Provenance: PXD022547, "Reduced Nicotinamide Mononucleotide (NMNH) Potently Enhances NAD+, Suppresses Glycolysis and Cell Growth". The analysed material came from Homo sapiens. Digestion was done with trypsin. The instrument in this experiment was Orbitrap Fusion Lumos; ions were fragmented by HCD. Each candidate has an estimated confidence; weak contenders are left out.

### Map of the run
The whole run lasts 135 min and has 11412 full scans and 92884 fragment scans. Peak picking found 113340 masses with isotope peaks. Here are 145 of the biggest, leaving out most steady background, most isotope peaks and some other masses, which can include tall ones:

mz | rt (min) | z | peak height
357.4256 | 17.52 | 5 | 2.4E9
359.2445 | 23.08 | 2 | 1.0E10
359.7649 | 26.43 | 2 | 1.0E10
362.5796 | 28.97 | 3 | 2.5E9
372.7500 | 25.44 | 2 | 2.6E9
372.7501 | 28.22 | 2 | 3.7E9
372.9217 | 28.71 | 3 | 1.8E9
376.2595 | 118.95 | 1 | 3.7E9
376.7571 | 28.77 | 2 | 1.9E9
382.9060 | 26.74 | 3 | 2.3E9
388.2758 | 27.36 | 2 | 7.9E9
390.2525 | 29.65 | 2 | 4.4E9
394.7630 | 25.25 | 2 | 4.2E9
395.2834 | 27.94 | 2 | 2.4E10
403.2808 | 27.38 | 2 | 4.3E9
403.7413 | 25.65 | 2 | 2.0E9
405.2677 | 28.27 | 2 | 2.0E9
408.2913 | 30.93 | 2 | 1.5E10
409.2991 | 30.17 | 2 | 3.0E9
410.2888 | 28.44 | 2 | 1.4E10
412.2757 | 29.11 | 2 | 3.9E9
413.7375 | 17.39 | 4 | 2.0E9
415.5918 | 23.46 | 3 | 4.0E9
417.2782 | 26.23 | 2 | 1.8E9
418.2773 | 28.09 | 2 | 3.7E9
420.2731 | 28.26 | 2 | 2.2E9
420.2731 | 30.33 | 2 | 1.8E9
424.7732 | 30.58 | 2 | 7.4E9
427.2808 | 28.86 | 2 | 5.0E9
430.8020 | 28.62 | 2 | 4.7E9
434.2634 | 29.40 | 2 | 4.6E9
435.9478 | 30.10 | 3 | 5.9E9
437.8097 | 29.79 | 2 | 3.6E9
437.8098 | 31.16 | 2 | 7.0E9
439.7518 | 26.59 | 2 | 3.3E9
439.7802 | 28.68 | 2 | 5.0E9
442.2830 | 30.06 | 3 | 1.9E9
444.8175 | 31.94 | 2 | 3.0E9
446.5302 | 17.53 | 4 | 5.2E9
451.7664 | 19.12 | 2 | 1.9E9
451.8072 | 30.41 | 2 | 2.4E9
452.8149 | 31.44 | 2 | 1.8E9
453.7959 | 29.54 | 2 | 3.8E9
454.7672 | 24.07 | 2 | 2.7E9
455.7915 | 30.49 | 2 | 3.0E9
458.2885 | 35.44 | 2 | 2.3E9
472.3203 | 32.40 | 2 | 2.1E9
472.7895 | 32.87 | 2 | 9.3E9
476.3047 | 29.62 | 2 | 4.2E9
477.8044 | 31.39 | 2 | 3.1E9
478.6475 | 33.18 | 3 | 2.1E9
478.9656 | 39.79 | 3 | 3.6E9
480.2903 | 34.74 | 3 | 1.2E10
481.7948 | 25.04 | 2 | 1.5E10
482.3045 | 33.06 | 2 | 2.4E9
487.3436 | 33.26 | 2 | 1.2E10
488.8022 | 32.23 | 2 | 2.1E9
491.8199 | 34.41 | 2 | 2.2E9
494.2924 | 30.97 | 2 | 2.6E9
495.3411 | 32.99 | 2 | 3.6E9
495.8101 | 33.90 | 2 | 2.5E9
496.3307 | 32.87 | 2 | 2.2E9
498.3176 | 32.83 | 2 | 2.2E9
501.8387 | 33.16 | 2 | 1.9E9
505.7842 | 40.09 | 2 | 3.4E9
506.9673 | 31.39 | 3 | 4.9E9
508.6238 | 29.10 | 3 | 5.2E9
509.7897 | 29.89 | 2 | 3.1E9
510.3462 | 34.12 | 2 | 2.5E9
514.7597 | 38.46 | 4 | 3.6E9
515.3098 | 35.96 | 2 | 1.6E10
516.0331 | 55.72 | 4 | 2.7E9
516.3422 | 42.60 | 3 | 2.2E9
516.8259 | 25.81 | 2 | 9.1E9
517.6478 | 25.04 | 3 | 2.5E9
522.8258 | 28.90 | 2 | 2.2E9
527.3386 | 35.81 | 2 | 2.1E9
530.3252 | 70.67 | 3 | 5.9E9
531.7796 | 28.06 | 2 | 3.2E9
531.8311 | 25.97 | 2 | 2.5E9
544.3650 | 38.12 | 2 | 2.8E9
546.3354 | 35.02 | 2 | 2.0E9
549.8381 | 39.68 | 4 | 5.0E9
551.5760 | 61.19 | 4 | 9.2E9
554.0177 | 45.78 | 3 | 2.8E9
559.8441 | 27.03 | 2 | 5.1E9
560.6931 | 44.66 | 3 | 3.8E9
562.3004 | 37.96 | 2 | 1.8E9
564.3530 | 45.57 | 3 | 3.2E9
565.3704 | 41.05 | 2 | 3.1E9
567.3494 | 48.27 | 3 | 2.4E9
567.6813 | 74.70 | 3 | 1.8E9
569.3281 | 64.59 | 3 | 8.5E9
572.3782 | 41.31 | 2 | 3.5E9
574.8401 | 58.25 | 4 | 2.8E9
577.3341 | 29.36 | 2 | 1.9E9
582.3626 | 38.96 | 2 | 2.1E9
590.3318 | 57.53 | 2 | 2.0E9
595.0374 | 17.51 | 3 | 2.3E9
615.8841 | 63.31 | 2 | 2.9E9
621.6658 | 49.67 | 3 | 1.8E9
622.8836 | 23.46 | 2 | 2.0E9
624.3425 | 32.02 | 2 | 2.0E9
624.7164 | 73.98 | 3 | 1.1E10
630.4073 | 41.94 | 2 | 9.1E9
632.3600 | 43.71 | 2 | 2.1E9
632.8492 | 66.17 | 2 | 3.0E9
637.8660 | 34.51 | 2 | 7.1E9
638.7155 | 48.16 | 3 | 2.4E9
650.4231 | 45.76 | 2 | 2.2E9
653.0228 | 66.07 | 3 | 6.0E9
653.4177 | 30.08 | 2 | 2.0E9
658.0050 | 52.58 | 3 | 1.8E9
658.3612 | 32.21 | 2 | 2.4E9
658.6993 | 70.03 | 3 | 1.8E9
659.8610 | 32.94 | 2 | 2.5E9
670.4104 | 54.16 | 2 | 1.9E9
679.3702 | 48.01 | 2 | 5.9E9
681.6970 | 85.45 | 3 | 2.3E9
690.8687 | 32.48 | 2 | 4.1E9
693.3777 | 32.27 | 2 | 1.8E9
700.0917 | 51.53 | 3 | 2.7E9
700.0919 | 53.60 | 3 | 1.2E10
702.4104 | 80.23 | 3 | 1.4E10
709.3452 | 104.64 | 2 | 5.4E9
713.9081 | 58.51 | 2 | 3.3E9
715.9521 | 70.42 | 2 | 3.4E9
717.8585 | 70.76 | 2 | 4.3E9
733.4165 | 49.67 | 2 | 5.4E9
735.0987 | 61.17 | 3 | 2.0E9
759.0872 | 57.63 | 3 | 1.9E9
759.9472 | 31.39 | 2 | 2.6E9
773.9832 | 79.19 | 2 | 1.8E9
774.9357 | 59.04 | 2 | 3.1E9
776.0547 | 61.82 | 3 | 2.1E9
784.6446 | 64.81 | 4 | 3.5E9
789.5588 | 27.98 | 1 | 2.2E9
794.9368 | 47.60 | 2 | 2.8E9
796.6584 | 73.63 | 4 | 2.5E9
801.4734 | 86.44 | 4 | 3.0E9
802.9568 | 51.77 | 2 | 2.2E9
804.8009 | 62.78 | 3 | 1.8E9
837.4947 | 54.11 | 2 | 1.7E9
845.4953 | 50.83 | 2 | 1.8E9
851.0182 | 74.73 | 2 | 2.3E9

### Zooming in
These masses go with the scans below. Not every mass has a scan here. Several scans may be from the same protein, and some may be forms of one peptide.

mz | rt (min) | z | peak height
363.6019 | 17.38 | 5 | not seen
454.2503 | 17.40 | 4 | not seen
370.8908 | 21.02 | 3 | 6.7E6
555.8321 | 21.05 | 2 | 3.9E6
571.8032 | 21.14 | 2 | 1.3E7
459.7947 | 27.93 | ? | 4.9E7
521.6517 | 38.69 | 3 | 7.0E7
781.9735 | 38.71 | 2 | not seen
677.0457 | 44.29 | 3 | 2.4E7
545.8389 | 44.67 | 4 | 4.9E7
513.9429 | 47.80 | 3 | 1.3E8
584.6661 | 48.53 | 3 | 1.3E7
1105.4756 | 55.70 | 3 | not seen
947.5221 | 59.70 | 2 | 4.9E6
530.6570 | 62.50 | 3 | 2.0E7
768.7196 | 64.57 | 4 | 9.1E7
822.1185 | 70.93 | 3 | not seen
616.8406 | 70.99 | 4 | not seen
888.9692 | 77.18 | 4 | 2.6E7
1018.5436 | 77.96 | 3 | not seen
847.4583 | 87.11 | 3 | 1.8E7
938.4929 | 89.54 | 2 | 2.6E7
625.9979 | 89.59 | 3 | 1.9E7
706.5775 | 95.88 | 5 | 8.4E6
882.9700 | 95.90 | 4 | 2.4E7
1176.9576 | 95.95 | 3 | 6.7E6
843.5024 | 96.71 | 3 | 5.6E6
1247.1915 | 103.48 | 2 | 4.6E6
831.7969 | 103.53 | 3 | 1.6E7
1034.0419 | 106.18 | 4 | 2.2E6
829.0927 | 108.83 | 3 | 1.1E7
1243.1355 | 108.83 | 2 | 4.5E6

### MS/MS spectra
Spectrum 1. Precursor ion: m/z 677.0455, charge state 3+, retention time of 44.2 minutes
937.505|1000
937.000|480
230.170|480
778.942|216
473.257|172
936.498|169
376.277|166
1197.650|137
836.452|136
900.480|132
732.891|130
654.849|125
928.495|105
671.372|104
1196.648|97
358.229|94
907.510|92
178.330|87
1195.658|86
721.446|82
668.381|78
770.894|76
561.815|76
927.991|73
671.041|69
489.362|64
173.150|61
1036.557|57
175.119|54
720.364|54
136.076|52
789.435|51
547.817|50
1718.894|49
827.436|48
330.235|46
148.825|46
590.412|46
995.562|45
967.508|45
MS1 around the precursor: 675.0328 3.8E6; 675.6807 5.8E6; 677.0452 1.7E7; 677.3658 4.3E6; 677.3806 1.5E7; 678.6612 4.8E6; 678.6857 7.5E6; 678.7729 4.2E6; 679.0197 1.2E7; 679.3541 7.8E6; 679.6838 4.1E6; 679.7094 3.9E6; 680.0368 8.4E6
Assignment: (tmt)-QDYK(tmt)EGEMTLK(tmt)
Assignment confidence: 99%
Competing matches: none close
Ion assignments: 230.170 [whole tag], 778.942 [y9^2], 473.257 [b2], 376.277 [y1], 836.452 [y10^2], 654.849 [b7^2], 671.372 [precursor-NH3^3], 358.229 [b1], 907.510 [y6], 721.446 [y4], 770.894 [b9^2], 561.815 [b5^2], 671.041 [precursor-H2O^3], 489.362 [y2], 1036.557 [y7], 720.364 [b8^2], 136.076 [Y immonium], 827.436 [b10^2], 330.235 [a1], 590.412 [y3]

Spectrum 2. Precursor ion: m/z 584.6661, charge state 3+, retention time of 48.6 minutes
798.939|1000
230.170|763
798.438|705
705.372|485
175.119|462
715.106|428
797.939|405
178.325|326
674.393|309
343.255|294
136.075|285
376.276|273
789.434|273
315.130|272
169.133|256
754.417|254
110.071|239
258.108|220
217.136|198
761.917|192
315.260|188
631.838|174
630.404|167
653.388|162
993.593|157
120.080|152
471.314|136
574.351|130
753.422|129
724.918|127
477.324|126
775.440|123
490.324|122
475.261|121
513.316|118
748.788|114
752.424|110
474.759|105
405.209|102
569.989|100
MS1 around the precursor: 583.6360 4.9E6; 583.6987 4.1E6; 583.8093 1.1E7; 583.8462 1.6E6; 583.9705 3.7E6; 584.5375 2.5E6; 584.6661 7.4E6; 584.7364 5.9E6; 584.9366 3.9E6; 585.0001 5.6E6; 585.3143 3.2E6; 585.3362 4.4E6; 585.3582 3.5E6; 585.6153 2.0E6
Assignment: (tmt)-IFWGGK(tmt)AETER
Assignment confidence: 99%
Competing matches: none close
Ion assignments: 230.170 [whole tag], 705.372 [y10^2], 175.119 [y1], 674.393 [b8^2], 343.255 [b1], 789.434 [b10^2], 315.260 [a1], 631.838 [y9^2], 120.080 [F immonium], 574.351 [b6^2], 724.918 [b9^2], 490.324 [b2], 405.209 [y3]

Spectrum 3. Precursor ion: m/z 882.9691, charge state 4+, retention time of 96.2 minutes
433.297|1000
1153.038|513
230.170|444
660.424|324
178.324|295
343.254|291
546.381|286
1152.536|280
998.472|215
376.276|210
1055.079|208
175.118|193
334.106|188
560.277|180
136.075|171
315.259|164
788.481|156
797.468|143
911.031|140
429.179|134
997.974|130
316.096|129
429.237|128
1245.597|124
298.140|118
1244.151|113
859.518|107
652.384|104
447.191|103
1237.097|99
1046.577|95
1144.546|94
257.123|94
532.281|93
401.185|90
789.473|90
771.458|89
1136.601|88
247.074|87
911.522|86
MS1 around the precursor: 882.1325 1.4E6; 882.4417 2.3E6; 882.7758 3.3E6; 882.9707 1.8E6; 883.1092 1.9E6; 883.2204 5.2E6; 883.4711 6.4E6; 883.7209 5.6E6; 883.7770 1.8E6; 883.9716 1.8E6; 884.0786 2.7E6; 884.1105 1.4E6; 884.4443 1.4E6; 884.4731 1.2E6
Assignment: MDSLLIAGQINTYC(cam)QNIK(tmt)EFTAQNLGK(tmt)
Assignment confidence: 99%
Competing matches: none close
Ion assignments: 433.297 [y2], 230.170 [whole tag], 660.424 [y4], 546.381 [y3], 376.276 [y1], 1055.079 [y14^2], 334.106 [b3], 560.277 [b5], 136.075 [Y immonium], 788.481 [y5], 797.468 [y10^2], 911.031 [y12^2], 429.179 [b4-H2O], 316.096 [b3-H2O], 429.237 [internal DSLL], 1244.151 [y17^2], 859.518 [y6], 447.191 [b4], 257.123 [internal AGQ], 532.281 [a5], 771.458 [y5-NH3], 1136.601 [y15^2], 247.074 [b2]

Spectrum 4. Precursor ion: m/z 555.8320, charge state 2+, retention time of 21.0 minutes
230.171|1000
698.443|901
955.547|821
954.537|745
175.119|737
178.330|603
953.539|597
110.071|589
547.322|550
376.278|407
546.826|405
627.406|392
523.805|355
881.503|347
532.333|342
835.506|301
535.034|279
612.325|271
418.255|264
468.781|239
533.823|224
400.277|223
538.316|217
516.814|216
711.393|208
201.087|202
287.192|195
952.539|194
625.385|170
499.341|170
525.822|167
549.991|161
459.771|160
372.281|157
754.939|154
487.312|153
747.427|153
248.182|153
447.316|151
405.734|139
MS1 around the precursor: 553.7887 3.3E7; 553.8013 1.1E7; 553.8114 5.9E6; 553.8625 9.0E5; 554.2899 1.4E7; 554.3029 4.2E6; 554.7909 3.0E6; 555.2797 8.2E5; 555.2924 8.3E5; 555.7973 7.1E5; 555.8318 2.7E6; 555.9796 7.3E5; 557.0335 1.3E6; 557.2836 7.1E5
Assignment: (tmt)-GLVGAAHTR
Assignment confidence: 99%
Competing matches: none close
Ion assignments: 230.171 [whole tag], 698.443 [b6], 175.119 [y1], 110.071 [H immonium], 547.322 [precursor-NH3^2], 546.826 [precursor-H2O^2], 627.406 [b5], 835.506 [b7], 612.325 [y6], 418.255 [b7^2], 468.781 [b8^2], 400.277 [b2], 711.393 [y7], 287.192 [b1], 459.771 [b8-H2O^2], 372.281 [a2]

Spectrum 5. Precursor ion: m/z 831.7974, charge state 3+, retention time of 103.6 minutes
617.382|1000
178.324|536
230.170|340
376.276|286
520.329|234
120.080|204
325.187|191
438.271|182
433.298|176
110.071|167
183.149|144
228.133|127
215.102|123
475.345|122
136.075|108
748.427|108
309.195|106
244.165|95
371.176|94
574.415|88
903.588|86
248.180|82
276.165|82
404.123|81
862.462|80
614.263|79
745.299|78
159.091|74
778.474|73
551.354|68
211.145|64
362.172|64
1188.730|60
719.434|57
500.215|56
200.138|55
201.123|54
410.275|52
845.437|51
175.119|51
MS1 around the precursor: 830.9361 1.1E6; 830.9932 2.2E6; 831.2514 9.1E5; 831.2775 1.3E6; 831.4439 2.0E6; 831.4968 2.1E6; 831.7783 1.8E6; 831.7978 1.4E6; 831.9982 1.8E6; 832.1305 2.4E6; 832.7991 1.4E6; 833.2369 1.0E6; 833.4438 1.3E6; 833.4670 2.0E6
Assignment: LNLPINIIGLAPLC(cam)ENMPSGK(tmt)
Assignment confidence: 98%
Competing matches: none close
Ion assignments: 617.382 [y4], 230.170 [whole tag], 376.276 [y1], 520.329 [y3], 325.187 [internal NLP], 438.271 [b4], 433.298 [y2], 183.149 [internal LP-CO], 228.133 [b2], 748.427 [y5], 309.195 [y4^2], 371.176 [internal PLC(cam)], 404.123 [internal C(cam)EN], 862.462 [y6], 614.263 [internal PLC(cam)EN], 745.299 [internal PLC(cam)ENM], 551.354 [b5], 211.145 [internal LP], 500.215 [internal PLC(cam)E], 200.138 [a2], 410.275 [a4], 845.437 [y6-NH3]

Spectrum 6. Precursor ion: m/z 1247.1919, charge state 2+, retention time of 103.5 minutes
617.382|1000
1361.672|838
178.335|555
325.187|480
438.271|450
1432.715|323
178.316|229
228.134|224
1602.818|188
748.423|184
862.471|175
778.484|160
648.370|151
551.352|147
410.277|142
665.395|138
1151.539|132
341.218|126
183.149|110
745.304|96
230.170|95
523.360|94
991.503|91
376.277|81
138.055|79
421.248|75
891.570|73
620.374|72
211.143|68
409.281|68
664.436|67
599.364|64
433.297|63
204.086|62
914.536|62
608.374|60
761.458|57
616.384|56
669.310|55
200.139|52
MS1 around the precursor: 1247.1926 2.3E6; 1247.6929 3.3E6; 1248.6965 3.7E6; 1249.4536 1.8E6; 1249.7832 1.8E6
The same neutral mass as scan 5, at another charge and at about the same time. Shared peaks include scan 5's b2, b4, b5, y1, y2, y4, y5 and y6.
Assignment: LNLPINIIGLAPLC(cam)ENMPSGK(tmt)
Assignment confidence: 99%
Competing matches: none close
Ion assignments: 617.382 [y4], 1361.672 [y10], 325.187 [internal NLP], 438.271 [b4], 1432.715 [y11], 228.134 [b2], 1602.818 [y13], 748.423 [y5], 862.471 [y6], 778.484 [b7], 648.370 [b6-NH3], 551.352 [b5], 410.277 [a4], 665.395 [b6], 1151.539 [y8], 341.218 [b3], 183.149 [internal LP-CO], 745.304 [internal PLC(cam)ENM], 230.170 [whole tag], 523.360 [a5], 991.503 [y7], 376.277 [y1], 421.248 [b4-NH3], 891.570 [b8], 211.143 [internal LP], 599.364 [y4-H2O], 433.297 [y2], 608.374 [internal PINIIG], 761.458 [b7-NH3], 200.139 [a2]

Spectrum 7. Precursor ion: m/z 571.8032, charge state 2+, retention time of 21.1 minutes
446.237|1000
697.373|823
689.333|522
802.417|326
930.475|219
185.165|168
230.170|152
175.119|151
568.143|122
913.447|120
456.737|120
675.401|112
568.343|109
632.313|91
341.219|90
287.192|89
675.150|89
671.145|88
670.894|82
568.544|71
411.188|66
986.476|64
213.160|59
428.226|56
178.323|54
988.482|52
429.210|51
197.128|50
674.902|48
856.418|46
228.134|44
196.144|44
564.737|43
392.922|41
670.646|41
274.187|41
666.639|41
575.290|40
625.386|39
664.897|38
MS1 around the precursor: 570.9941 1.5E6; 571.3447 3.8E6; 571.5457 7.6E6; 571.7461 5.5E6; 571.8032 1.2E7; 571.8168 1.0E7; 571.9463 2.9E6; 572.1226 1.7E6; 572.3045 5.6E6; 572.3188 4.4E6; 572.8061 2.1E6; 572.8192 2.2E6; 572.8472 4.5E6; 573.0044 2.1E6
Assignment: (tmt)-GPPTDPSSR
Assignment confidence: 90%
Competing matches: none close
Ion assignments: 446.237 [y4], 697.373 [b5], 230.170 [whole tag], 175.119 [y1], 287.192 [b1], 411.188 [internal PPTD], 428.226 [y4-H2O], 429.210 [y4-NH3], 856.418 [y8]

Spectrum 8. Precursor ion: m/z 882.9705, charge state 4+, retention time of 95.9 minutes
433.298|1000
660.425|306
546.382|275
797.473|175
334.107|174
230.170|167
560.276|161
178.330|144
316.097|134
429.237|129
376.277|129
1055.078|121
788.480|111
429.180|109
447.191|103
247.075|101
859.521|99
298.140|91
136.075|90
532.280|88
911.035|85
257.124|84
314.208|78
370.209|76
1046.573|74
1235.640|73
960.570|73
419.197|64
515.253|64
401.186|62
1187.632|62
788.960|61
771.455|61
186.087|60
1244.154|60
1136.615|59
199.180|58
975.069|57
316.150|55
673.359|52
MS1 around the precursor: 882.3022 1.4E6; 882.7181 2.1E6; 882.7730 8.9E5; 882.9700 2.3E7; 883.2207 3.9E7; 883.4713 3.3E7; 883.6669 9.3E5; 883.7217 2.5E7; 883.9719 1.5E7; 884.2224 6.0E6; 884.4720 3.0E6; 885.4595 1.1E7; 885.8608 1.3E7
The same precursor as scan 3 and at about the same time. The peaks in common include scan 3's y4, y5, y6, y10^2, y12^2, y14^2, y15^2 and y17^2.
Assignment: MDSLLIAGQINTYC(cam)QNIK(tmt)EFTAQNLGK(tmt)
Assignment confidence: 99%
Competing matches: none close
Ion assignments: 433.298 [y2], 660.425 [y4], 546.382 [y3], 797.473 [y10^2], 334.107 [b3], 230.170 [whole tag], 560.276 [b5], 316.097 [b3-H2O], 429.237 [internal DSLL], 376.277 [y1], 1055.078 [y14^2], 788.480 [y5], 429.180 [b4-H2O], 447.191 [b4], 247.075 [b2], 859.521 [y6], 298.140 [internal DSL-H2O], 136.075 [Y immonium], 532.280 [a5], 911.035 [y12^2], 257.124 [internal AGQ], 314.208 [internal SLL], 370.209 [internal IAGQ], 1046.573 [y14-NH3^2], 1235.640 [y17-NH3^2], 960.570 [y7], 419.197 [a4], 788.960 [y10-NH3^2], 771.455 [y5-NH3], 186.087 [internal GQ], 1244.154 [y17^2], 1136.615 [y15^2], 975.069 [y13^2], 316.150 [internal DSL], 673.359 [b6]

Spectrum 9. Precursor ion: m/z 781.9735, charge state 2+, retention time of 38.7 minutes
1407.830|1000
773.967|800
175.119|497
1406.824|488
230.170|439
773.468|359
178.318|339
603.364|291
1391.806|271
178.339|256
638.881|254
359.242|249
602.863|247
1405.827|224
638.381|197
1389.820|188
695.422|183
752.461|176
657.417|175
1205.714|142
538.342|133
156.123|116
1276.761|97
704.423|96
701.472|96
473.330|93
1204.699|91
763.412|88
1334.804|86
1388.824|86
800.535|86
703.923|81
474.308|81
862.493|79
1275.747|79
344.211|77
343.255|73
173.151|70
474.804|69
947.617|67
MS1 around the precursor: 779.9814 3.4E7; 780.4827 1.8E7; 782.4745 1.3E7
Assignment: (tmt)-NK(tmt)VFQEALR
Assignment confidence: 99%
Competing matches: none close
Ion assignments: 175.119 [y1], 230.170 [whole tag], 773.468 [precursor-NH3^2], 603.364 [b6^2 isotope], 638.881 [b7^2 isotope], 359.242 [y3], 602.863 [b6^2], 638.381 [b7^2], 538.342 [b5^2], 1276.761 [b7 isotope], 701.472 [b2], 1204.699 [b6], 763.412 [y6], 1388.824 [b8], 800.535 [b3], 474.308 [b4^2], 862.493 [y7], 1275.747 [b7], 344.211 [b1], 947.617 [b4]

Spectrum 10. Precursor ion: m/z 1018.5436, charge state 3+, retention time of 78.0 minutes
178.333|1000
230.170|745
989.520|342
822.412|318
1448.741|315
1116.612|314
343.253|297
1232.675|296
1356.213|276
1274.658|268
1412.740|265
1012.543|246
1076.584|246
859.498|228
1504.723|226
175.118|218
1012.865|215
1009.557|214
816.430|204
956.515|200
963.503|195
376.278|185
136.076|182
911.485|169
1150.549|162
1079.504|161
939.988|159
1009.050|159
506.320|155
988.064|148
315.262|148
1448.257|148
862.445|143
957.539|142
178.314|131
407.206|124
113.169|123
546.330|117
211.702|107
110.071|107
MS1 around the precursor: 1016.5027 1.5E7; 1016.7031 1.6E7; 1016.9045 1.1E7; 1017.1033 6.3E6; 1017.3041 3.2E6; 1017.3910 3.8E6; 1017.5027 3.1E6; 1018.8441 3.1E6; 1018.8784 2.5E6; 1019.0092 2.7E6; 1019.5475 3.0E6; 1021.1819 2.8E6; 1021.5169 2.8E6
Assignment: (tmt)-LYGSGDQEAWQK(tmt)GVLFASGQNLAR
Assignment confidence: 99%
Competing matches: none close
Ion assignments: 230.170 [whole tag], 989.520 [b14^2], 822.412 [b6], 1116.612 [y18^2], 343.253 [b1], 1232.675 [y12], 1356.213 [y23^2], 1274.658 [y22^2], 1012.543 [precursor-H2O^3], 1076.584 [y10], 859.498 [y14^2], 175.118 [y1], 1012.865 [precursor-NH3^3], 816.430 [y8], 963.503 [y9], 136.076 [Y immonium], 911.485 [b12^2], 1150.549 [b9], 1079.504 [b8], 939.988 [b13^2], 506.320 [b2], 988.064 [y16^2], 315.262 [a1]

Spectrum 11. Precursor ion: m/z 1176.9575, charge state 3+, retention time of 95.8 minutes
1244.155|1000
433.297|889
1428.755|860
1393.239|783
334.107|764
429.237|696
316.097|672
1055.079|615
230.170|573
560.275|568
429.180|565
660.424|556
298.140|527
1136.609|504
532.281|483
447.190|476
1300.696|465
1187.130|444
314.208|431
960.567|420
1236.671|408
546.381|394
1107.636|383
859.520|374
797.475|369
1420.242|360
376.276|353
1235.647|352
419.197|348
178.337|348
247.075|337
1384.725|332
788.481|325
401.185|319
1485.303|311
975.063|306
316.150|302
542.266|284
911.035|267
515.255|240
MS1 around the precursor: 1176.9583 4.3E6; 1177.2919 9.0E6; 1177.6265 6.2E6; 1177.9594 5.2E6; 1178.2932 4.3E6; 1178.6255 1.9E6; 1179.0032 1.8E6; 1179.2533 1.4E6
The same neutral mass as scan 8, in a different charge state and at about the same time. The peaks in common include that scan's y6, y7, y10^2, y12^2, y13^2, y14^2, y15^2 and y17^2.
Assignment: MDSLLIAGQINTYC(cam)QNIK(tmt)EFTAQNLGK(tmt)
Assignment confidence: 99%
Competing matches: none close
Ion assignments: 1244.155 [y17^2], 433.297 [y2], 1428.755 [y21^2], 1393.239 [y20^2], 334.107 [b3], 429.237 [internal DSLL], 316.097 [b3-H2O], 1055.079 [y14^2], 230.170 [whole tag], 560.275 [b5], 429.180 [b4-H2O], 660.424 [y4], 298.140 [internal DSL-H2O], 1136.609 [y15^2], 532.281 [a5], 447.190 [b4], 1300.696 [y18^2], 1187.130 [y16^2], 314.208 [internal SLL], 960.567 [y7], 1236.671 [y9], 546.381 [y3], 1107.636 [y8], 859.520 [y6], 797.475 [y10^2], 1420.242 [y21-NH3^2], 376.276 [y1], 1235.647 [y17-NH3^2], 419.197 [a4], 247.075 [b2], 1384.725 [y20-NH3^2], 788.481 [y5], 1485.303 [y22^2], 975.063 [y13^2], 316.150 [internal DSL], 542.266 [b5-H2O], 911.035 [y12^2]

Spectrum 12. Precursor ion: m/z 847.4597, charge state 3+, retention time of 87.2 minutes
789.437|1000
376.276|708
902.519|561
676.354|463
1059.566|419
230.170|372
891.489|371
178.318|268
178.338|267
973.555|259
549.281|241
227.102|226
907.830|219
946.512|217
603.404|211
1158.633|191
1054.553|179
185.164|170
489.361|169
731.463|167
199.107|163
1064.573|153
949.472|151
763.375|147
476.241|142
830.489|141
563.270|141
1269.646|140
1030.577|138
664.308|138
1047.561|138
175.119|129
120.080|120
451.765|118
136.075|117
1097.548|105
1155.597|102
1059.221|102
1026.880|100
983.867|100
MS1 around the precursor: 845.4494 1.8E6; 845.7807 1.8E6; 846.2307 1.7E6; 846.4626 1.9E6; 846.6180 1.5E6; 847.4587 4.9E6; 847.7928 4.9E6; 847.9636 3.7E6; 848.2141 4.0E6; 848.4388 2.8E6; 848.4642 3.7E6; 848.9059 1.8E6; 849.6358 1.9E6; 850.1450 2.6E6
Assignment: (tmt)-MDSLLIAGQINTYC(cam)QNIK(tmt)
Assignment confidence: 99%
Competing matches: none close
Ion assignments: 789.437 [b5], 376.276 [y1], 902.519 [b6], 676.354 [b4], 230.170 [whole tag], 891.489 [y5], 973.555 [b7], 603.404 [y3], 1158.633 [b9], 1054.553 [y6], 489.361 [y2], 731.463 [y4], 476.241 [b2], 563.270 [b3], 1269.646 [y8], 1030.577 [b8], 136.075 [Y immonium], 1155.597 [y7]

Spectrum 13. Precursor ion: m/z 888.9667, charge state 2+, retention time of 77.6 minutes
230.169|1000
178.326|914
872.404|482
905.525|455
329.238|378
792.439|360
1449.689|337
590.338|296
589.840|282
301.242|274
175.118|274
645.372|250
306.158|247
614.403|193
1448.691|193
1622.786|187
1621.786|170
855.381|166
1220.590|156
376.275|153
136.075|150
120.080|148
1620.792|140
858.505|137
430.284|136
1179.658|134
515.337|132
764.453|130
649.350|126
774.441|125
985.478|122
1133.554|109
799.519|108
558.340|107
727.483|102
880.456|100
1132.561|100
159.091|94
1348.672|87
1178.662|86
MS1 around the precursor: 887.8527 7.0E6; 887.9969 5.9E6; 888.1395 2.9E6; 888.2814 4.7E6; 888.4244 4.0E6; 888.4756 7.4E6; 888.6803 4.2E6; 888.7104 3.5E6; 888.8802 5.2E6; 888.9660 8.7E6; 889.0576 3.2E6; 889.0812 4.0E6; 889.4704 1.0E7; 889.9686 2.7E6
Assignment: (tmt)-VTQSFLPPGWEMR
Assignment confidence: 99%
Competing matches: none close
Ion assignments: 230.169 [whole tag], 872.404 [y7], 905.525 [b6], 329.238 [b1], 792.439 [b5], 1449.689 [y12 isotope], 301.242 [a1], 175.118 [y1], 645.372 [b4], 306.158 [y2], 1448.691 [y12], 855.381 [y7-NH3], 120.080 [F immonium], 430.284 [b2], 985.478 [y8], 558.340 [b3], 880.456 [precursor-NH3^2], 1132.561 [y9], 159.091 [W immonium]

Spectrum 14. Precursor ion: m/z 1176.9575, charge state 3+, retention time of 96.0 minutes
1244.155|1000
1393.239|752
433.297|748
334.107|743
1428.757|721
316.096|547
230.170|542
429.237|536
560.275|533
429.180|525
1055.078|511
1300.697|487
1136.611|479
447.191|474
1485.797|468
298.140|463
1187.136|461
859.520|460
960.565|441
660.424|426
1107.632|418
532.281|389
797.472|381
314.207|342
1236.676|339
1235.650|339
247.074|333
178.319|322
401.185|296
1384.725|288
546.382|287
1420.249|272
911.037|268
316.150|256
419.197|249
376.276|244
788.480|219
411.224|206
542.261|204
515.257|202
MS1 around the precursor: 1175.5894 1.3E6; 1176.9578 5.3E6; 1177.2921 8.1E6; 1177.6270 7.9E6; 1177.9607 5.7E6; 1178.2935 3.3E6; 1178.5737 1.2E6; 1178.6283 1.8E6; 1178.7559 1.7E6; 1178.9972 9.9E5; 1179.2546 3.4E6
Same precursor as scan 11 and at about the same time. The peaks in common include that scan's y12^2, y14^2, y15^2, y16^2, y17^2, y18^2, y20^2 and y21^2.
Assignment: MDSLLIAGQINTYC(cam)QNIK(tmt)EFTAQNLGK(tmt)
Assignment confidence: 99%
Competing matches: none close
Ion assignments: 1244.155 [y17^2], 1393.239 [y20^2], 433.297 [y2], 334.107 [b3], 1428.757 [y21^2], 316.096 [b3-H2O], 230.170 [whole tag], 429.237 [internal DSLL], 560.275 [b5], 429.180 [b4-H2O], 1055.078 [y14^2], 1300.697 [y18^2], 1136.611 [y15^2], 447.191 [b4], 298.140 [internal DSL-H2O], 1187.136 [y16^2], 859.520 [y6], 960.565 [y7], 660.424 [y4], 1107.632 [y8], 532.281 [a5], 797.472 [y10^2], 314.207 [internal SLL], 1236.676 [y9], 1235.650 [y17-NH3^2], 247.074 [b2], 1384.725 [y20-NH3^2], 546.382 [y3], 1420.249 [y21-NH3^2], 911.037 [y12^2], 316.150 [internal DSL], 419.197 [a4], 376.276 [y1], 788.480 [y5], 542.261 [b5-H2O]

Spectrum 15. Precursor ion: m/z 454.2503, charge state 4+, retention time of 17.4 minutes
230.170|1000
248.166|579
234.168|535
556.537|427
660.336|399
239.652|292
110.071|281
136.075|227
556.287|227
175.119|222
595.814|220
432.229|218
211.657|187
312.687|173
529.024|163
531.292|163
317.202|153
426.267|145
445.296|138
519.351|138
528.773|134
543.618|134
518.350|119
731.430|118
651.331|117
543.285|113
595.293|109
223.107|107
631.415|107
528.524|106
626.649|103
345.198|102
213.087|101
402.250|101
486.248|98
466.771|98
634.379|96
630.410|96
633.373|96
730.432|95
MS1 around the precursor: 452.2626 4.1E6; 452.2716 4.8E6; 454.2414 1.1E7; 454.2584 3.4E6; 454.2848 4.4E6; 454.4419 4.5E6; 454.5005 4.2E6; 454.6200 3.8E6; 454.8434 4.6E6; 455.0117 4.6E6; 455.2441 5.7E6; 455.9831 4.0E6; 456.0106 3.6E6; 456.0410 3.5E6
Assignment: K(tmt)HEEEEAK(tmt)AER
Assignment confidence: 95%
Competing matches: none close
Ion assignments: 230.170 [whole tag], 248.166 [b2^2], 660.336 [y9^2], 239.652 [b2-NH3^2], 110.071 [H immonium], 175.119 [y1], 595.814 [y8^2], 312.687 [b3^2], 531.292 [y7^2], 651.331 [y9-H2O^2], 402.250 [y5^2], 486.248 [y10^3], 466.771 [y6^2]

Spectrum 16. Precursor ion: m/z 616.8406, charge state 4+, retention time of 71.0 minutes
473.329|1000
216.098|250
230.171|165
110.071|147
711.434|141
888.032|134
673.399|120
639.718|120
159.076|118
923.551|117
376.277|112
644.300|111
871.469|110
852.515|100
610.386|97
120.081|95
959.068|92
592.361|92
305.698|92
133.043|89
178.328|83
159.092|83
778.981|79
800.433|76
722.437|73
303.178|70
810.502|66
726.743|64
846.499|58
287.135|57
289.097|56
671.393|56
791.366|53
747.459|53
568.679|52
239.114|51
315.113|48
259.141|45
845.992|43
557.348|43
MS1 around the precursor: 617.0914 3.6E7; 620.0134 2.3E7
Assignment: SAGAC(cam)TAAAFLK(tmt)EFVTHPK(tmt)
Assignment confidence: 99%
Competing matches: none close
Ion assignments: 473.329 [y2], 216.098 [b3], 230.171 [whole tag], 110.071 [H immonium], 711.434 [y4], 888.032 [y11^2], 673.399 [y14^3], 639.718 [y13^3], 159.076 [b2], 923.551 [y12^2], 376.277 [y1], 852.515 [y10^2], 610.386 [y3], 120.081 [F immonium], 959.068 [y13^2], 592.361 [y11^3], 305.698 [y3^2], 133.043 [C(cam) immonium], 778.981 [y9^2], 722.437 [y8^2], 810.502 [y5], 726.743 [y15^3], 287.135 [b4], 289.097 [internal GAC(cam)], 747.459 [internal FLK(tmt)E], 568.679 [y10^3], 239.114 [internal TH], 259.141 [a4]

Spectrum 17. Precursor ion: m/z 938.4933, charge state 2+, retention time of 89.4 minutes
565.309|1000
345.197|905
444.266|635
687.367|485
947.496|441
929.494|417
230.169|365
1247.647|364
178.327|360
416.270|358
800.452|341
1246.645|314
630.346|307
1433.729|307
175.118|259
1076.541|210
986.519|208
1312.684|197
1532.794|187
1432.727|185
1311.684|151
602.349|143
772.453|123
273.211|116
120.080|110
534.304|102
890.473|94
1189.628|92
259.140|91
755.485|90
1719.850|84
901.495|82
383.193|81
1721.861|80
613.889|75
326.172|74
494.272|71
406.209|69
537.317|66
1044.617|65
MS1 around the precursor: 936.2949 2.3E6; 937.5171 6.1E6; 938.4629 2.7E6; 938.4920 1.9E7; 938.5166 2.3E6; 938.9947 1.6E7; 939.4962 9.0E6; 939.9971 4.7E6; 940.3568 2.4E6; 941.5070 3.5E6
Assignment: (tmt)-DVWGIEGPIDAAFTR
Assignment confidence: 99%
Competing matches: none close
Ion assignments: 565.309 [y5], 345.197 [b1], 444.266 [b2], 687.367 [b4], 947.496 [y9], 929.494 [b6], 230.169 [whole tag], 1247.647 [y12 isotope], 416.270 [a2], 800.452 [b5], 1246.645 [y12], 630.346 [b3], 1433.729 [y13 isotope], 175.118 [y1], 1076.541 [y10], 986.519 [b7], 1312.684 [b10 isotope], 1432.727 [y13], 1311.684 [b10], 602.349 [a3], 772.453 [a5], 120.080 [F immonium], 890.473 [y8], 1189.628 [y11], 259.140 [y2-NH3], 901.495 [a6], 383.193 [internal GPID], 326.172 [internal PID], 494.272 [y4], 406.209 [y3-NH3]

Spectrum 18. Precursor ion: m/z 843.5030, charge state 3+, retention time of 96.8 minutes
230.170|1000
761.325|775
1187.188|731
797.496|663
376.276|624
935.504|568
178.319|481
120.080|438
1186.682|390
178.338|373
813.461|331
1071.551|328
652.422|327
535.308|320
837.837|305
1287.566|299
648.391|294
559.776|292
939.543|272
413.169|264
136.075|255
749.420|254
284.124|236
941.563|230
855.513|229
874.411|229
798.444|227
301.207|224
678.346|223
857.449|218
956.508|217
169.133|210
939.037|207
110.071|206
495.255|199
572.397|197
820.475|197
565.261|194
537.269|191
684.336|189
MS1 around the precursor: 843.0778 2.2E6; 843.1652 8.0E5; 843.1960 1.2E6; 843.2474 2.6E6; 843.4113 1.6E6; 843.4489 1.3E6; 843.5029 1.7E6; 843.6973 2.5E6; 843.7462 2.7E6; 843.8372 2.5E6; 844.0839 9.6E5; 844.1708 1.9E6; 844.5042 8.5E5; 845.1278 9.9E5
Assignment: (tmt)-ASFITAN(deam)GVSLLK(tmt)DLYK(tmt)
Assignment confidence: 80%
Competing matches: none close
Ion assignments: 230.170 [whole tag], 797.496 [y10^2], 376.276 [y1], 935.504 [b7], 120.080 [F immonium], 652.422 [y3], 535.308 [b3], 648.391 [b4], 939.543 [b14^2 isotope], 136.075 [Y immonium], 301.207 [b1], 939.037 [b14^2], 820.475 [b6]

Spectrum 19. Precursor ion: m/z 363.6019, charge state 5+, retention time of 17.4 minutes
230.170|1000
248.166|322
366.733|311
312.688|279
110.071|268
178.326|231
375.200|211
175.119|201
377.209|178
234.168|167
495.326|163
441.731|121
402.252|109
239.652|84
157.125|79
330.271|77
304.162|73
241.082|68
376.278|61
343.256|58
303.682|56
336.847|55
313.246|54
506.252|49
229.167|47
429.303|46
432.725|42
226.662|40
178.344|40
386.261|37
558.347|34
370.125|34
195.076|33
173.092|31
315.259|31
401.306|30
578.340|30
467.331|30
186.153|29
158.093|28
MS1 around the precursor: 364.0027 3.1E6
Same neutral mass as scan 15, at another charge and at about the same time. The peaks in common include that scan's b2^2, b3^2, y1 and y5^2.
Assignment: K(tmt)HEEEEAK(tmt)AER
Assignment confidence: 55%
Competing matches: (tmt)-KHEEEEAK(tmt)AER - 40%
Positional isomers that this scan does not fully resolve.
Ion assignments under the best match: 230.170 [whole tag], 248.166 [b2^2], 366.733 [y4^2], 312.688 [b3^2], 110.071 [H immonium], 375.200 [y3], 175.119 [y1], 377.209 [b4^2], 495.326 [b2], 441.731 [b5^2], 402.252 [y5^2], 239.652 [b2-NH3^2], 330.271 [a1], 304.162 [y2], 303.682 [b3-H2O^2], 506.252 [b6^2], 429.303 [internal AK(tmt)], 432.725 [b5-H2O^2], 558.347 [internal EAK(tmt)], 401.306 [internal AK(tmt)-CO], 467.331 [a2], 158.093 [y1-NH3]

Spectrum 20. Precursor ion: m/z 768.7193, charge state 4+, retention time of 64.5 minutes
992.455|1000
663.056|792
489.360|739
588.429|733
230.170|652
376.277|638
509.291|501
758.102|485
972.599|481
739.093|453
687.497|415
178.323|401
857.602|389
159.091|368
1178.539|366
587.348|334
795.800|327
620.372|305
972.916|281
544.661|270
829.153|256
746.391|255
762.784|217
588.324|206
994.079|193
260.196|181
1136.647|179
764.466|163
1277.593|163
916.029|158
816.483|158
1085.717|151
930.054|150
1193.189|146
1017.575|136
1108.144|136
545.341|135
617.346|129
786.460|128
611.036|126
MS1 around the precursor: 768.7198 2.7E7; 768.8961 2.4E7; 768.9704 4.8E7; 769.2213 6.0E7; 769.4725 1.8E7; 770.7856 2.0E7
Assignment: (tmt)-GK(tmt)GGSGDSAVK(tmt)QVQIDGLVVLK(tmt)
Assignment confidence: 99%
Competing matches: none close
Ion assignments: 663.056 [b14^3], 489.360 [y2], 588.429 [y3], 230.170 [whole tag], 376.277 [y1], 509.291 [b7^2], 758.102 [b17^3], 739.093 [b16^3], 687.497 [y4], 857.602 [y6], 587.348 [b12^3], 795.800 [b18^3], 620.372 [b13^3], 544.661 [b11^3], 588.324 [b9^2], 994.079 [b14^2], 1136.647 [b17^2], 764.466 [precursor-NH3^4], 816.483 [b11^2], 1085.717 [y8], 930.054 [b13^2], 1193.189 [b18^2], 1017.575 [b7], 1108.144 [b16^2]

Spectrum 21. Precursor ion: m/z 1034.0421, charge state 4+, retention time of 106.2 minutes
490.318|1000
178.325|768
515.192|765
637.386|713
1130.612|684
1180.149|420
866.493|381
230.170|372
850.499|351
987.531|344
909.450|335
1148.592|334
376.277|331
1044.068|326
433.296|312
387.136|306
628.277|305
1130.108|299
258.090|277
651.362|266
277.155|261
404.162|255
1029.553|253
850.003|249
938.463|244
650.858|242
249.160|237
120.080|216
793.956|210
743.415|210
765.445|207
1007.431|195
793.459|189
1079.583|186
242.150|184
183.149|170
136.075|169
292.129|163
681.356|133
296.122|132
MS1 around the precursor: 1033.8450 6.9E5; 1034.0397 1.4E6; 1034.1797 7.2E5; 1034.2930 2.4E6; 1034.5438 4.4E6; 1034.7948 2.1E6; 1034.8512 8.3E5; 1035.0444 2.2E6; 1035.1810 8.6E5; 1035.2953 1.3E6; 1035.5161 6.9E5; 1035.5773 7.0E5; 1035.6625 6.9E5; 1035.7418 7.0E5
Assignment: YLLQYQEPIPC(cam)EQLVTALC(cam)DIK(tmt)QAYTQFGGK(tmt)
Assignment confidence: 99%
Competing matches: none close
Ion assignments: 490.318 [y3], 515.192 [internal PC(cam)EQ], 637.386 [y4], 1130.612 [y16^2 isotope], 866.493 [y6], 230.170 [whole tag], 850.499 [y11^2 isotope], 987.531 [y13^2], 1148.592 [b9], 376.277 [y1], 1044.068 [y14^2], 433.296 [y2], 387.136 [internal PC(cam)E], 628.277 [internal PC(cam)EQL], 1130.108 [y16^2], 258.090 [internal PC(cam)], 277.155 [b2], 1029.553 [y7], 850.003 [y11^2], 938.463 [b7], 249.160 [a2], 120.080 [F immonium], 793.956 [y10^2 isotope], 765.445 [y5], 793.459 [y10^2], 1079.583 [y15^2], 242.150 [internal LQ], 136.075 [Y immonium], 292.129 [internal QY], 681.356 [b5]

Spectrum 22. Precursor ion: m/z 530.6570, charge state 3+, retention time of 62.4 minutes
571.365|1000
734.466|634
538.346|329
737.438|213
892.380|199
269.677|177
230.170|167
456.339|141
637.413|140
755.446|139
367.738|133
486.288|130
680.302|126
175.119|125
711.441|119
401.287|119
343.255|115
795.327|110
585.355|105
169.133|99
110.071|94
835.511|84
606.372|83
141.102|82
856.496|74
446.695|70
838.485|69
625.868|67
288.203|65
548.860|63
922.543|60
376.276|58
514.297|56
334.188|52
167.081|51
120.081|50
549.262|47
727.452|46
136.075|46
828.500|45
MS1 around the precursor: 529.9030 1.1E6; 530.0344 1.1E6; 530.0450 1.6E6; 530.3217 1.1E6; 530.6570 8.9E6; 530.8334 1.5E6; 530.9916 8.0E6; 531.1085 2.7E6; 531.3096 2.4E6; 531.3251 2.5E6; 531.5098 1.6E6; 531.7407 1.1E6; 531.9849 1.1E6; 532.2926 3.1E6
Assignment: (tmt)-LLDPSTPVHILR
Assignment confidence: 99%
Competing matches: none close
Ion assignments: 571.365 [b3], 734.466 [y6], 538.346 [y4], 737.438 [b5-H2O], 269.677 [y4^2], 230.170 [whole tag], 456.339 [b2], 637.413 [y5], 755.446 [b5], 367.738 [y6^2], 175.119 [y1], 401.287 [y3], 343.255 [b1], 110.071 [H immonium], 835.511 [y7], 856.496 [b6], 838.485 [b6-H2O], 288.203 [y2], 922.543 [y8], 334.188 [internal PVH], 727.452 [a5], 828.500 [a6]

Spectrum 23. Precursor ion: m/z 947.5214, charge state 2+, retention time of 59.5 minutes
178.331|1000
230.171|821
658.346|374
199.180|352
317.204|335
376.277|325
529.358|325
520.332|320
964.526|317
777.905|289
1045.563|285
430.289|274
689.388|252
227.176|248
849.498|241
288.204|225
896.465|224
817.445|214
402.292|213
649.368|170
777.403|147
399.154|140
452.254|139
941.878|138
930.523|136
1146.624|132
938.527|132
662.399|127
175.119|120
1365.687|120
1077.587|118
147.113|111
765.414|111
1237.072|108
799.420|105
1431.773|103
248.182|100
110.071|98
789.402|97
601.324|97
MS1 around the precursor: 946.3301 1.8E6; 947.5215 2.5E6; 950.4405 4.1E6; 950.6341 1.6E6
Assignment: (tmt)-SIVC(cam)QIDTVEGSK(tmt)
Assignment confidence: 99%
Competing matches: none close
Ion assignments: 230.171 [whole tag], 317.204 [b1], 376.277 [y1], 529.358 [b3], 520.332 [y3], 964.526 [y7], 1045.563 [b7], 430.289 [b2], 689.388 [b4], 849.498 [y6], 817.445 [b5], 402.292 [a2], 649.368 [y4], 930.523 [b6], 1146.624 [b8], 938.527 [precursor-H2O^2], 1365.687 [y10], 1077.587 [y8], 799.420 [b5-H2O]

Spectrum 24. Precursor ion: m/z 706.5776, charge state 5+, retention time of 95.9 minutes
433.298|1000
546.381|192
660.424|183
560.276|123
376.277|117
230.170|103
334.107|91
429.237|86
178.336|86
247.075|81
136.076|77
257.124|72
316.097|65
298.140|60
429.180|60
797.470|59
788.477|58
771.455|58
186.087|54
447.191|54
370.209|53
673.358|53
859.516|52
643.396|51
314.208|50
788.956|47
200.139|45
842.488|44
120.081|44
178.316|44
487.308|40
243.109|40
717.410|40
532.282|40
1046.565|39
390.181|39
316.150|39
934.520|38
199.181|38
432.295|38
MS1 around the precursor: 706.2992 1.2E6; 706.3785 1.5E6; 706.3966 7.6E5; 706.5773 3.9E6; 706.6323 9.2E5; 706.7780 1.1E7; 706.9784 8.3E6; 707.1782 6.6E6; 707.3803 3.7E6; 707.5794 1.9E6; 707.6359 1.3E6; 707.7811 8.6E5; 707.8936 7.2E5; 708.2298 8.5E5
The same neutral mass as scan 11, in a different charge state and at about the same time. The peaks in common include scan 11's b5, y1, y2, y3, y4, y5, y6 and y10^2.
Assignment: MDSLLIAGQINTYC(cam)QNIK(tmt)EFTAQNLGK(tmt)
Assignment confidence: 90%
Competing matches: none close
Ion assignments: 433.298 [y2], 546.381 [y3], 660.424 [y4], 560.276 [b5], 376.277 [y1], 230.170 [whole tag], 334.107 [b3], 429.237 [internal DSLL], 247.075 [b2], 136.076 [Y immonium], 257.124 [internal AGQ], 316.097 [b3-H2O], 298.140 [internal DSL-H2O], 429.180 [b4-H2O], 797.470 [y10^2], 788.477 [y5], 771.455 [y5-NH3], 186.087 [internal GQ], 447.191 [b4], 370.209 [internal IAGQ], 673.358 [b6], 859.516 [y6], 643.396 [y4-NH3], 314.208 [internal SLL], 788.956 [y10-NH3^2], 842.488 [y6-NH3], 120.081 [F immonium], 487.308 [internal K(tmt)E], 243.109 [internal QN], 532.282 [a5], 1046.565 [y14-NH3^2], 316.150 [internal DSL]

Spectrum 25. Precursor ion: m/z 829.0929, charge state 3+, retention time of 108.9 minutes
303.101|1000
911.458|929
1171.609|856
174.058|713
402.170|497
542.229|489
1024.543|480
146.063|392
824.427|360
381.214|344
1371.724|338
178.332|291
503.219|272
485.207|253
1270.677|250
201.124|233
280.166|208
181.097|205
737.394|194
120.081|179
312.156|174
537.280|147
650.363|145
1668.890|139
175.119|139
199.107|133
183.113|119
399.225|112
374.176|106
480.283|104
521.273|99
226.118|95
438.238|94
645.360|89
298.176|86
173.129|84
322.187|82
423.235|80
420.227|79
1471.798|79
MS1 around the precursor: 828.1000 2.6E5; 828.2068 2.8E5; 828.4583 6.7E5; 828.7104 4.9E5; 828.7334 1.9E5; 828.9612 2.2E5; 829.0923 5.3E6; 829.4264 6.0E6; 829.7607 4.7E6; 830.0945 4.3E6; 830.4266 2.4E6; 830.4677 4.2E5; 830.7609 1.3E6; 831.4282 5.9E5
Assignment: (ac)-MEVTGVSAPTVTVFISSSLNTFR
Assignment confidence: 99%
Competing matches: none close
Ion assignments: 303.101 [b2], 911.458 [y8], 1171.609 [y10], 174.058 [b1], 402.170 [b3], 542.229 [b5-H2O], 1024.543 [y9], 146.063 [a1], 824.427 [y7], 1371.724 [y12], 503.219 [b4], 485.207 [b4-H2O], 1270.677 [y11], 201.124 [internal VT], 280.166 [internal PTV-H2O], 181.097 [internal PT-H2O], 737.394 [y6], 120.081 [F immonium], 537.280 [y4], 650.363 [y5], 1668.890 [y15], 175.119 [y1], 199.107 [internal PT], 183.113 [internal VT-H2O], 399.225 [internal PTVT], 374.176 [a3], 645.360 [internal PTVTVF], 298.176 [internal PTV], 173.129 [internal VT-CO], 322.187 [y2], 423.235 [y3]

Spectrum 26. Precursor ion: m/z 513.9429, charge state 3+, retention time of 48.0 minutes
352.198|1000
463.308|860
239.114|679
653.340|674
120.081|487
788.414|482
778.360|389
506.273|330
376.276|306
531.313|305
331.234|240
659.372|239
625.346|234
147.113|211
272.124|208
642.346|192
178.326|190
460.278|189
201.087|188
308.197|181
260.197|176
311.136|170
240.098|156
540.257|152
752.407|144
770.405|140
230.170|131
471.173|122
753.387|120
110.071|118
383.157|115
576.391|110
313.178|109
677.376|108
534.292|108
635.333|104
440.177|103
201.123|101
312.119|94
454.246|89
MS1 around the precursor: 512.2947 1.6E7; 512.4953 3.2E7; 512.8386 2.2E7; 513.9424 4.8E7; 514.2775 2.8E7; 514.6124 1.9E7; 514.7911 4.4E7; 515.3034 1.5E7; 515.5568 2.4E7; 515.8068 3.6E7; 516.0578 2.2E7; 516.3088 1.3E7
Assignment: GEPPLPEEDLSK(tmt)
Assignment confidence: 65%
Competing matches: none close
Ion assignments: 463.308 [y2], 376.276 [y1], 770.405 [precursor^2], 230.170 [whole tag], 576.391 [y3], 677.376 [y10^2]

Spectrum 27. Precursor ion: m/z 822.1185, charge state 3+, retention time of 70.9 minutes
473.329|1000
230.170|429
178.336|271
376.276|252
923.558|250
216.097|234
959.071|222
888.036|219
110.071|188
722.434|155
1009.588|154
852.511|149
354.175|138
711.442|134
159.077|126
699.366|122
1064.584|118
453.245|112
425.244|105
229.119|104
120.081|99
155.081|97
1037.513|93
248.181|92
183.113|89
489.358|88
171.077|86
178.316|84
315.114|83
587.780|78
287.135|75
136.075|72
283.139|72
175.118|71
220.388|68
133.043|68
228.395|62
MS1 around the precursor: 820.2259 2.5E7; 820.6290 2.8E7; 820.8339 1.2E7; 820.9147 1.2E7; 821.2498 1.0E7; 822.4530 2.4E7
The same neutral mass as scan 16, at another charge and at about the same time. The peaks in common include scan 16's y1, y2, y4, y8^2, y10^2, y11^2, y12^2 and y13^2.
Assignment: SAGAC(cam)TAAAFLK(tmt)EFVTHPK(tmt)
Assignment confidence: 99%
Competing matches: none close
Ion assignments: 473.329 [y2], 230.170 [whole tag], 376.276 [y1], 923.558 [y12^2], 216.097 [b3], 959.071 [y13^2], 888.036 [y11^2], 110.071 [H immonium], 722.434 [y8^2], 1009.588 [y14^2], 852.511 [y10^2], 711.442 [y4], 159.077 [b2], 120.081 [F immonium], 287.135 [b4], 133.043 [C(cam) immonium]

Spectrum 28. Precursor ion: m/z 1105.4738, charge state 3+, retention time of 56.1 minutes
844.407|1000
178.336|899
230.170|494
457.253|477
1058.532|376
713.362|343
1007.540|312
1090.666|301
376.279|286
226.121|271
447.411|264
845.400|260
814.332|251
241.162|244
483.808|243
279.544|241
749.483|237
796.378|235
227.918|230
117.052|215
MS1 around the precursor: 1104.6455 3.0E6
Assignment: unassigned

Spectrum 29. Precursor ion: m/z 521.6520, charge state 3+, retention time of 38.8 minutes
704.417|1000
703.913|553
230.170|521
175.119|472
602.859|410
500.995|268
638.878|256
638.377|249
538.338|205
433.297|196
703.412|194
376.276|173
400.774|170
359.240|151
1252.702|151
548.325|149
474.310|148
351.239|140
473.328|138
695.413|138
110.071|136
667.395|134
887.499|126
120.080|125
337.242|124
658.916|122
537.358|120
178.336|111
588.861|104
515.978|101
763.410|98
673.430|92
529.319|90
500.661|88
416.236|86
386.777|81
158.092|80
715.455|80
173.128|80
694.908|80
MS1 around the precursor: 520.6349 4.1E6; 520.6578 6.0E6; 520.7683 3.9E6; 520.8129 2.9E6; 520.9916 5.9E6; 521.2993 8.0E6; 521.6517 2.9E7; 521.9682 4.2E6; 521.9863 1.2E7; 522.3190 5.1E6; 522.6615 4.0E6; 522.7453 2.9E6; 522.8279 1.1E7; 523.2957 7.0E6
Same neutral mass as scan 9, at another charge and at about the same time. Recurring here: that scan's b4^2, b5^2, b6^2, b7^2, y1, y3 and y6.
Assignment: (tmt)-NK(tmt)VFQEALR
Assignment confidence: 99%
Competing matches: none close
Ion assignments: 230.170 [whole tag], 175.119 [y1], 602.859 [b6^2], 638.878 [b7^2 isotope], 638.377 [b7^2], 538.338 [b5^2], 400.774 [b3^2], 359.240 [y3], 474.310 [b4^2], 351.239 [b2^2], 120.080 [F immonium], 515.978 [precursor-NH3^3], 763.410 [y6], 158.092 [y1-NH3]

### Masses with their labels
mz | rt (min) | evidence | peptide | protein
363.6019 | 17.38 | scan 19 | K(tmt)HEEEEAK(tmt)AER (site uncertain) | PSMA4
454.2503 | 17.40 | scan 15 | K(tmt)HEEEEAK(tmt)AER | PSMA4
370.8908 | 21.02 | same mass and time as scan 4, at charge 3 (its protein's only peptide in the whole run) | (tmt)-GLVGAAHTR | TULP3 (rests on one peptide)
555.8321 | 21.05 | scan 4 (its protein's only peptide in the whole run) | (tmt)-GLVGAAHTR | TULP3 (rests on one peptide)
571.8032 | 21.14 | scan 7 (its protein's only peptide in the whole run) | (tmt)-GPPTDPSSR | APEX2 (rests on one peptide)
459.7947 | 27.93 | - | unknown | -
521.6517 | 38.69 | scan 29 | (tmt)-NK(tmt)VFQEALR | UNC45A
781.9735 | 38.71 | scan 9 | (tmt)-NK(tmt)VFQEALR | UNC45A
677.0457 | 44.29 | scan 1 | (tmt)-QDYK(tmt)EGEMTLK(tmt) | PSMA4
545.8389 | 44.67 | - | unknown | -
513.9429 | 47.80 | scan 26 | GEPPLPEEDLSK(tmt) (uncertain) | EIF3H, if the peptide is right
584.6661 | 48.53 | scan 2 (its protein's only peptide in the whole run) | (tmt)-IFWGGK(tmt)AETER | KCNAB2 (rests on one peptide)
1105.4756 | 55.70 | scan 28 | unknown | -
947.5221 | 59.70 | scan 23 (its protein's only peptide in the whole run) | (tmt)-SIVC(cam)QIDTVEGSK(tmt) | VPS13A (rests on one peptide)
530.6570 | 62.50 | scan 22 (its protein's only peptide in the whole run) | (tmt)-LLDPSTPVHILR | DCAF16 (rests on one peptide)
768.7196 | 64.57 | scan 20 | (tmt)-GK(tmt)GGSGDSAVK(tmt)QVQIDGLVVLK(tmt) | EIF3H
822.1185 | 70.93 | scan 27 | SAGAC(cam)TAAAFLK(tmt)EFVTHPK(tmt) | LAP3
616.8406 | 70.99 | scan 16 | SAGAC(cam)TAAAFLK(tmt)EFVTHPK(tmt) | LAP3
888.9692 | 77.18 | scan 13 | (tmt)-VTQSFLPPGWEMR | NEDD4L
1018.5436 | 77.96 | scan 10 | (tmt)-LYGSGDQEAWQK(tmt)GVLFASGQNLAR | LAP3
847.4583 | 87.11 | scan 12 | (tmt)-MDSLLIAGQINTYC(cam)QNIK(tmt) | EIF3H
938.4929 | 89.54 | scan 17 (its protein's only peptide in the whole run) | (tmt)-DVWGIEGPIDAAFTR | VTN (rests on one peptide)
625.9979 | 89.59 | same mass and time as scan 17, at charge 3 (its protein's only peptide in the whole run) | (tmt)-DVWGIEGPIDAAFTR | VTN (rests on one peptide)
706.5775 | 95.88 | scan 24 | MDSLLIAGQINTYC(cam)QNIK(tmt)EFTAQNLGK(tmt) | EIF3H
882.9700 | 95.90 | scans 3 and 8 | MDSLLIAGQINTYC(cam)QNIK(tmt)EFTAQNLGK(tmt) | EIF3H
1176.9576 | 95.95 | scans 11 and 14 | MDSLLIAGQINTYC(cam)QNIK(tmt)EFTAQNLGK(tmt) | EIF3H
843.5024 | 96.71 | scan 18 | (tmt)-ASFITAN(deam)GVSLLK(tmt)DLYK(tmt) (uncertain) | UNC45A, if the peptide is right
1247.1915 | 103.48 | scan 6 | LNLPINIIGLAPLC(cam)ENMPSGK(tmt) | LAP3
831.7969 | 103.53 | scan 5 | LNLPINIIGLAPLC(cam)ENMPSGK(tmt) | LAP3
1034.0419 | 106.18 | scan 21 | YLLQYQEPIPC(cam)EQLVTALC(cam)DIK(tmt)QAYTQFGGK(tmt) | PSMA4
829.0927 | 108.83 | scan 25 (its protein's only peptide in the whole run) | (ac)-MEVTGVSAPTVTVFISSSLNTFR | TBCB (rests on one peptide)
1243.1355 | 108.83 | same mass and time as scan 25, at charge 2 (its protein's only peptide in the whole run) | (ac)-MEVTGVSAPTVTVFISSSLNTFR | TBCB (rests on one peptide)

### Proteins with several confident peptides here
- Scans 1, 15, 19 and 21: 3 peptides of Proteasome subunit alpha type-4 (PSMA4, P25789). These scans cover residues 97-127, 177-187 and 239-249 of its 261 residues.
- Scans 3, 8, 11, 12, 14, 20 and 24: 3 peptides of Eukaryotic translation initiation factor 3 subunit H (EIF3H, O15372). These scans cover residues 27-48 and 314-340 of its 352 residues. Scan 26 may belong here too.
- Scans 5, 6, 10, 16 and 27: 3 peptides of Cytosol aminopeptidase (LAP3, P28838). These scans cover residues 177-200, 322-342 and 458-476 of its 519 residues.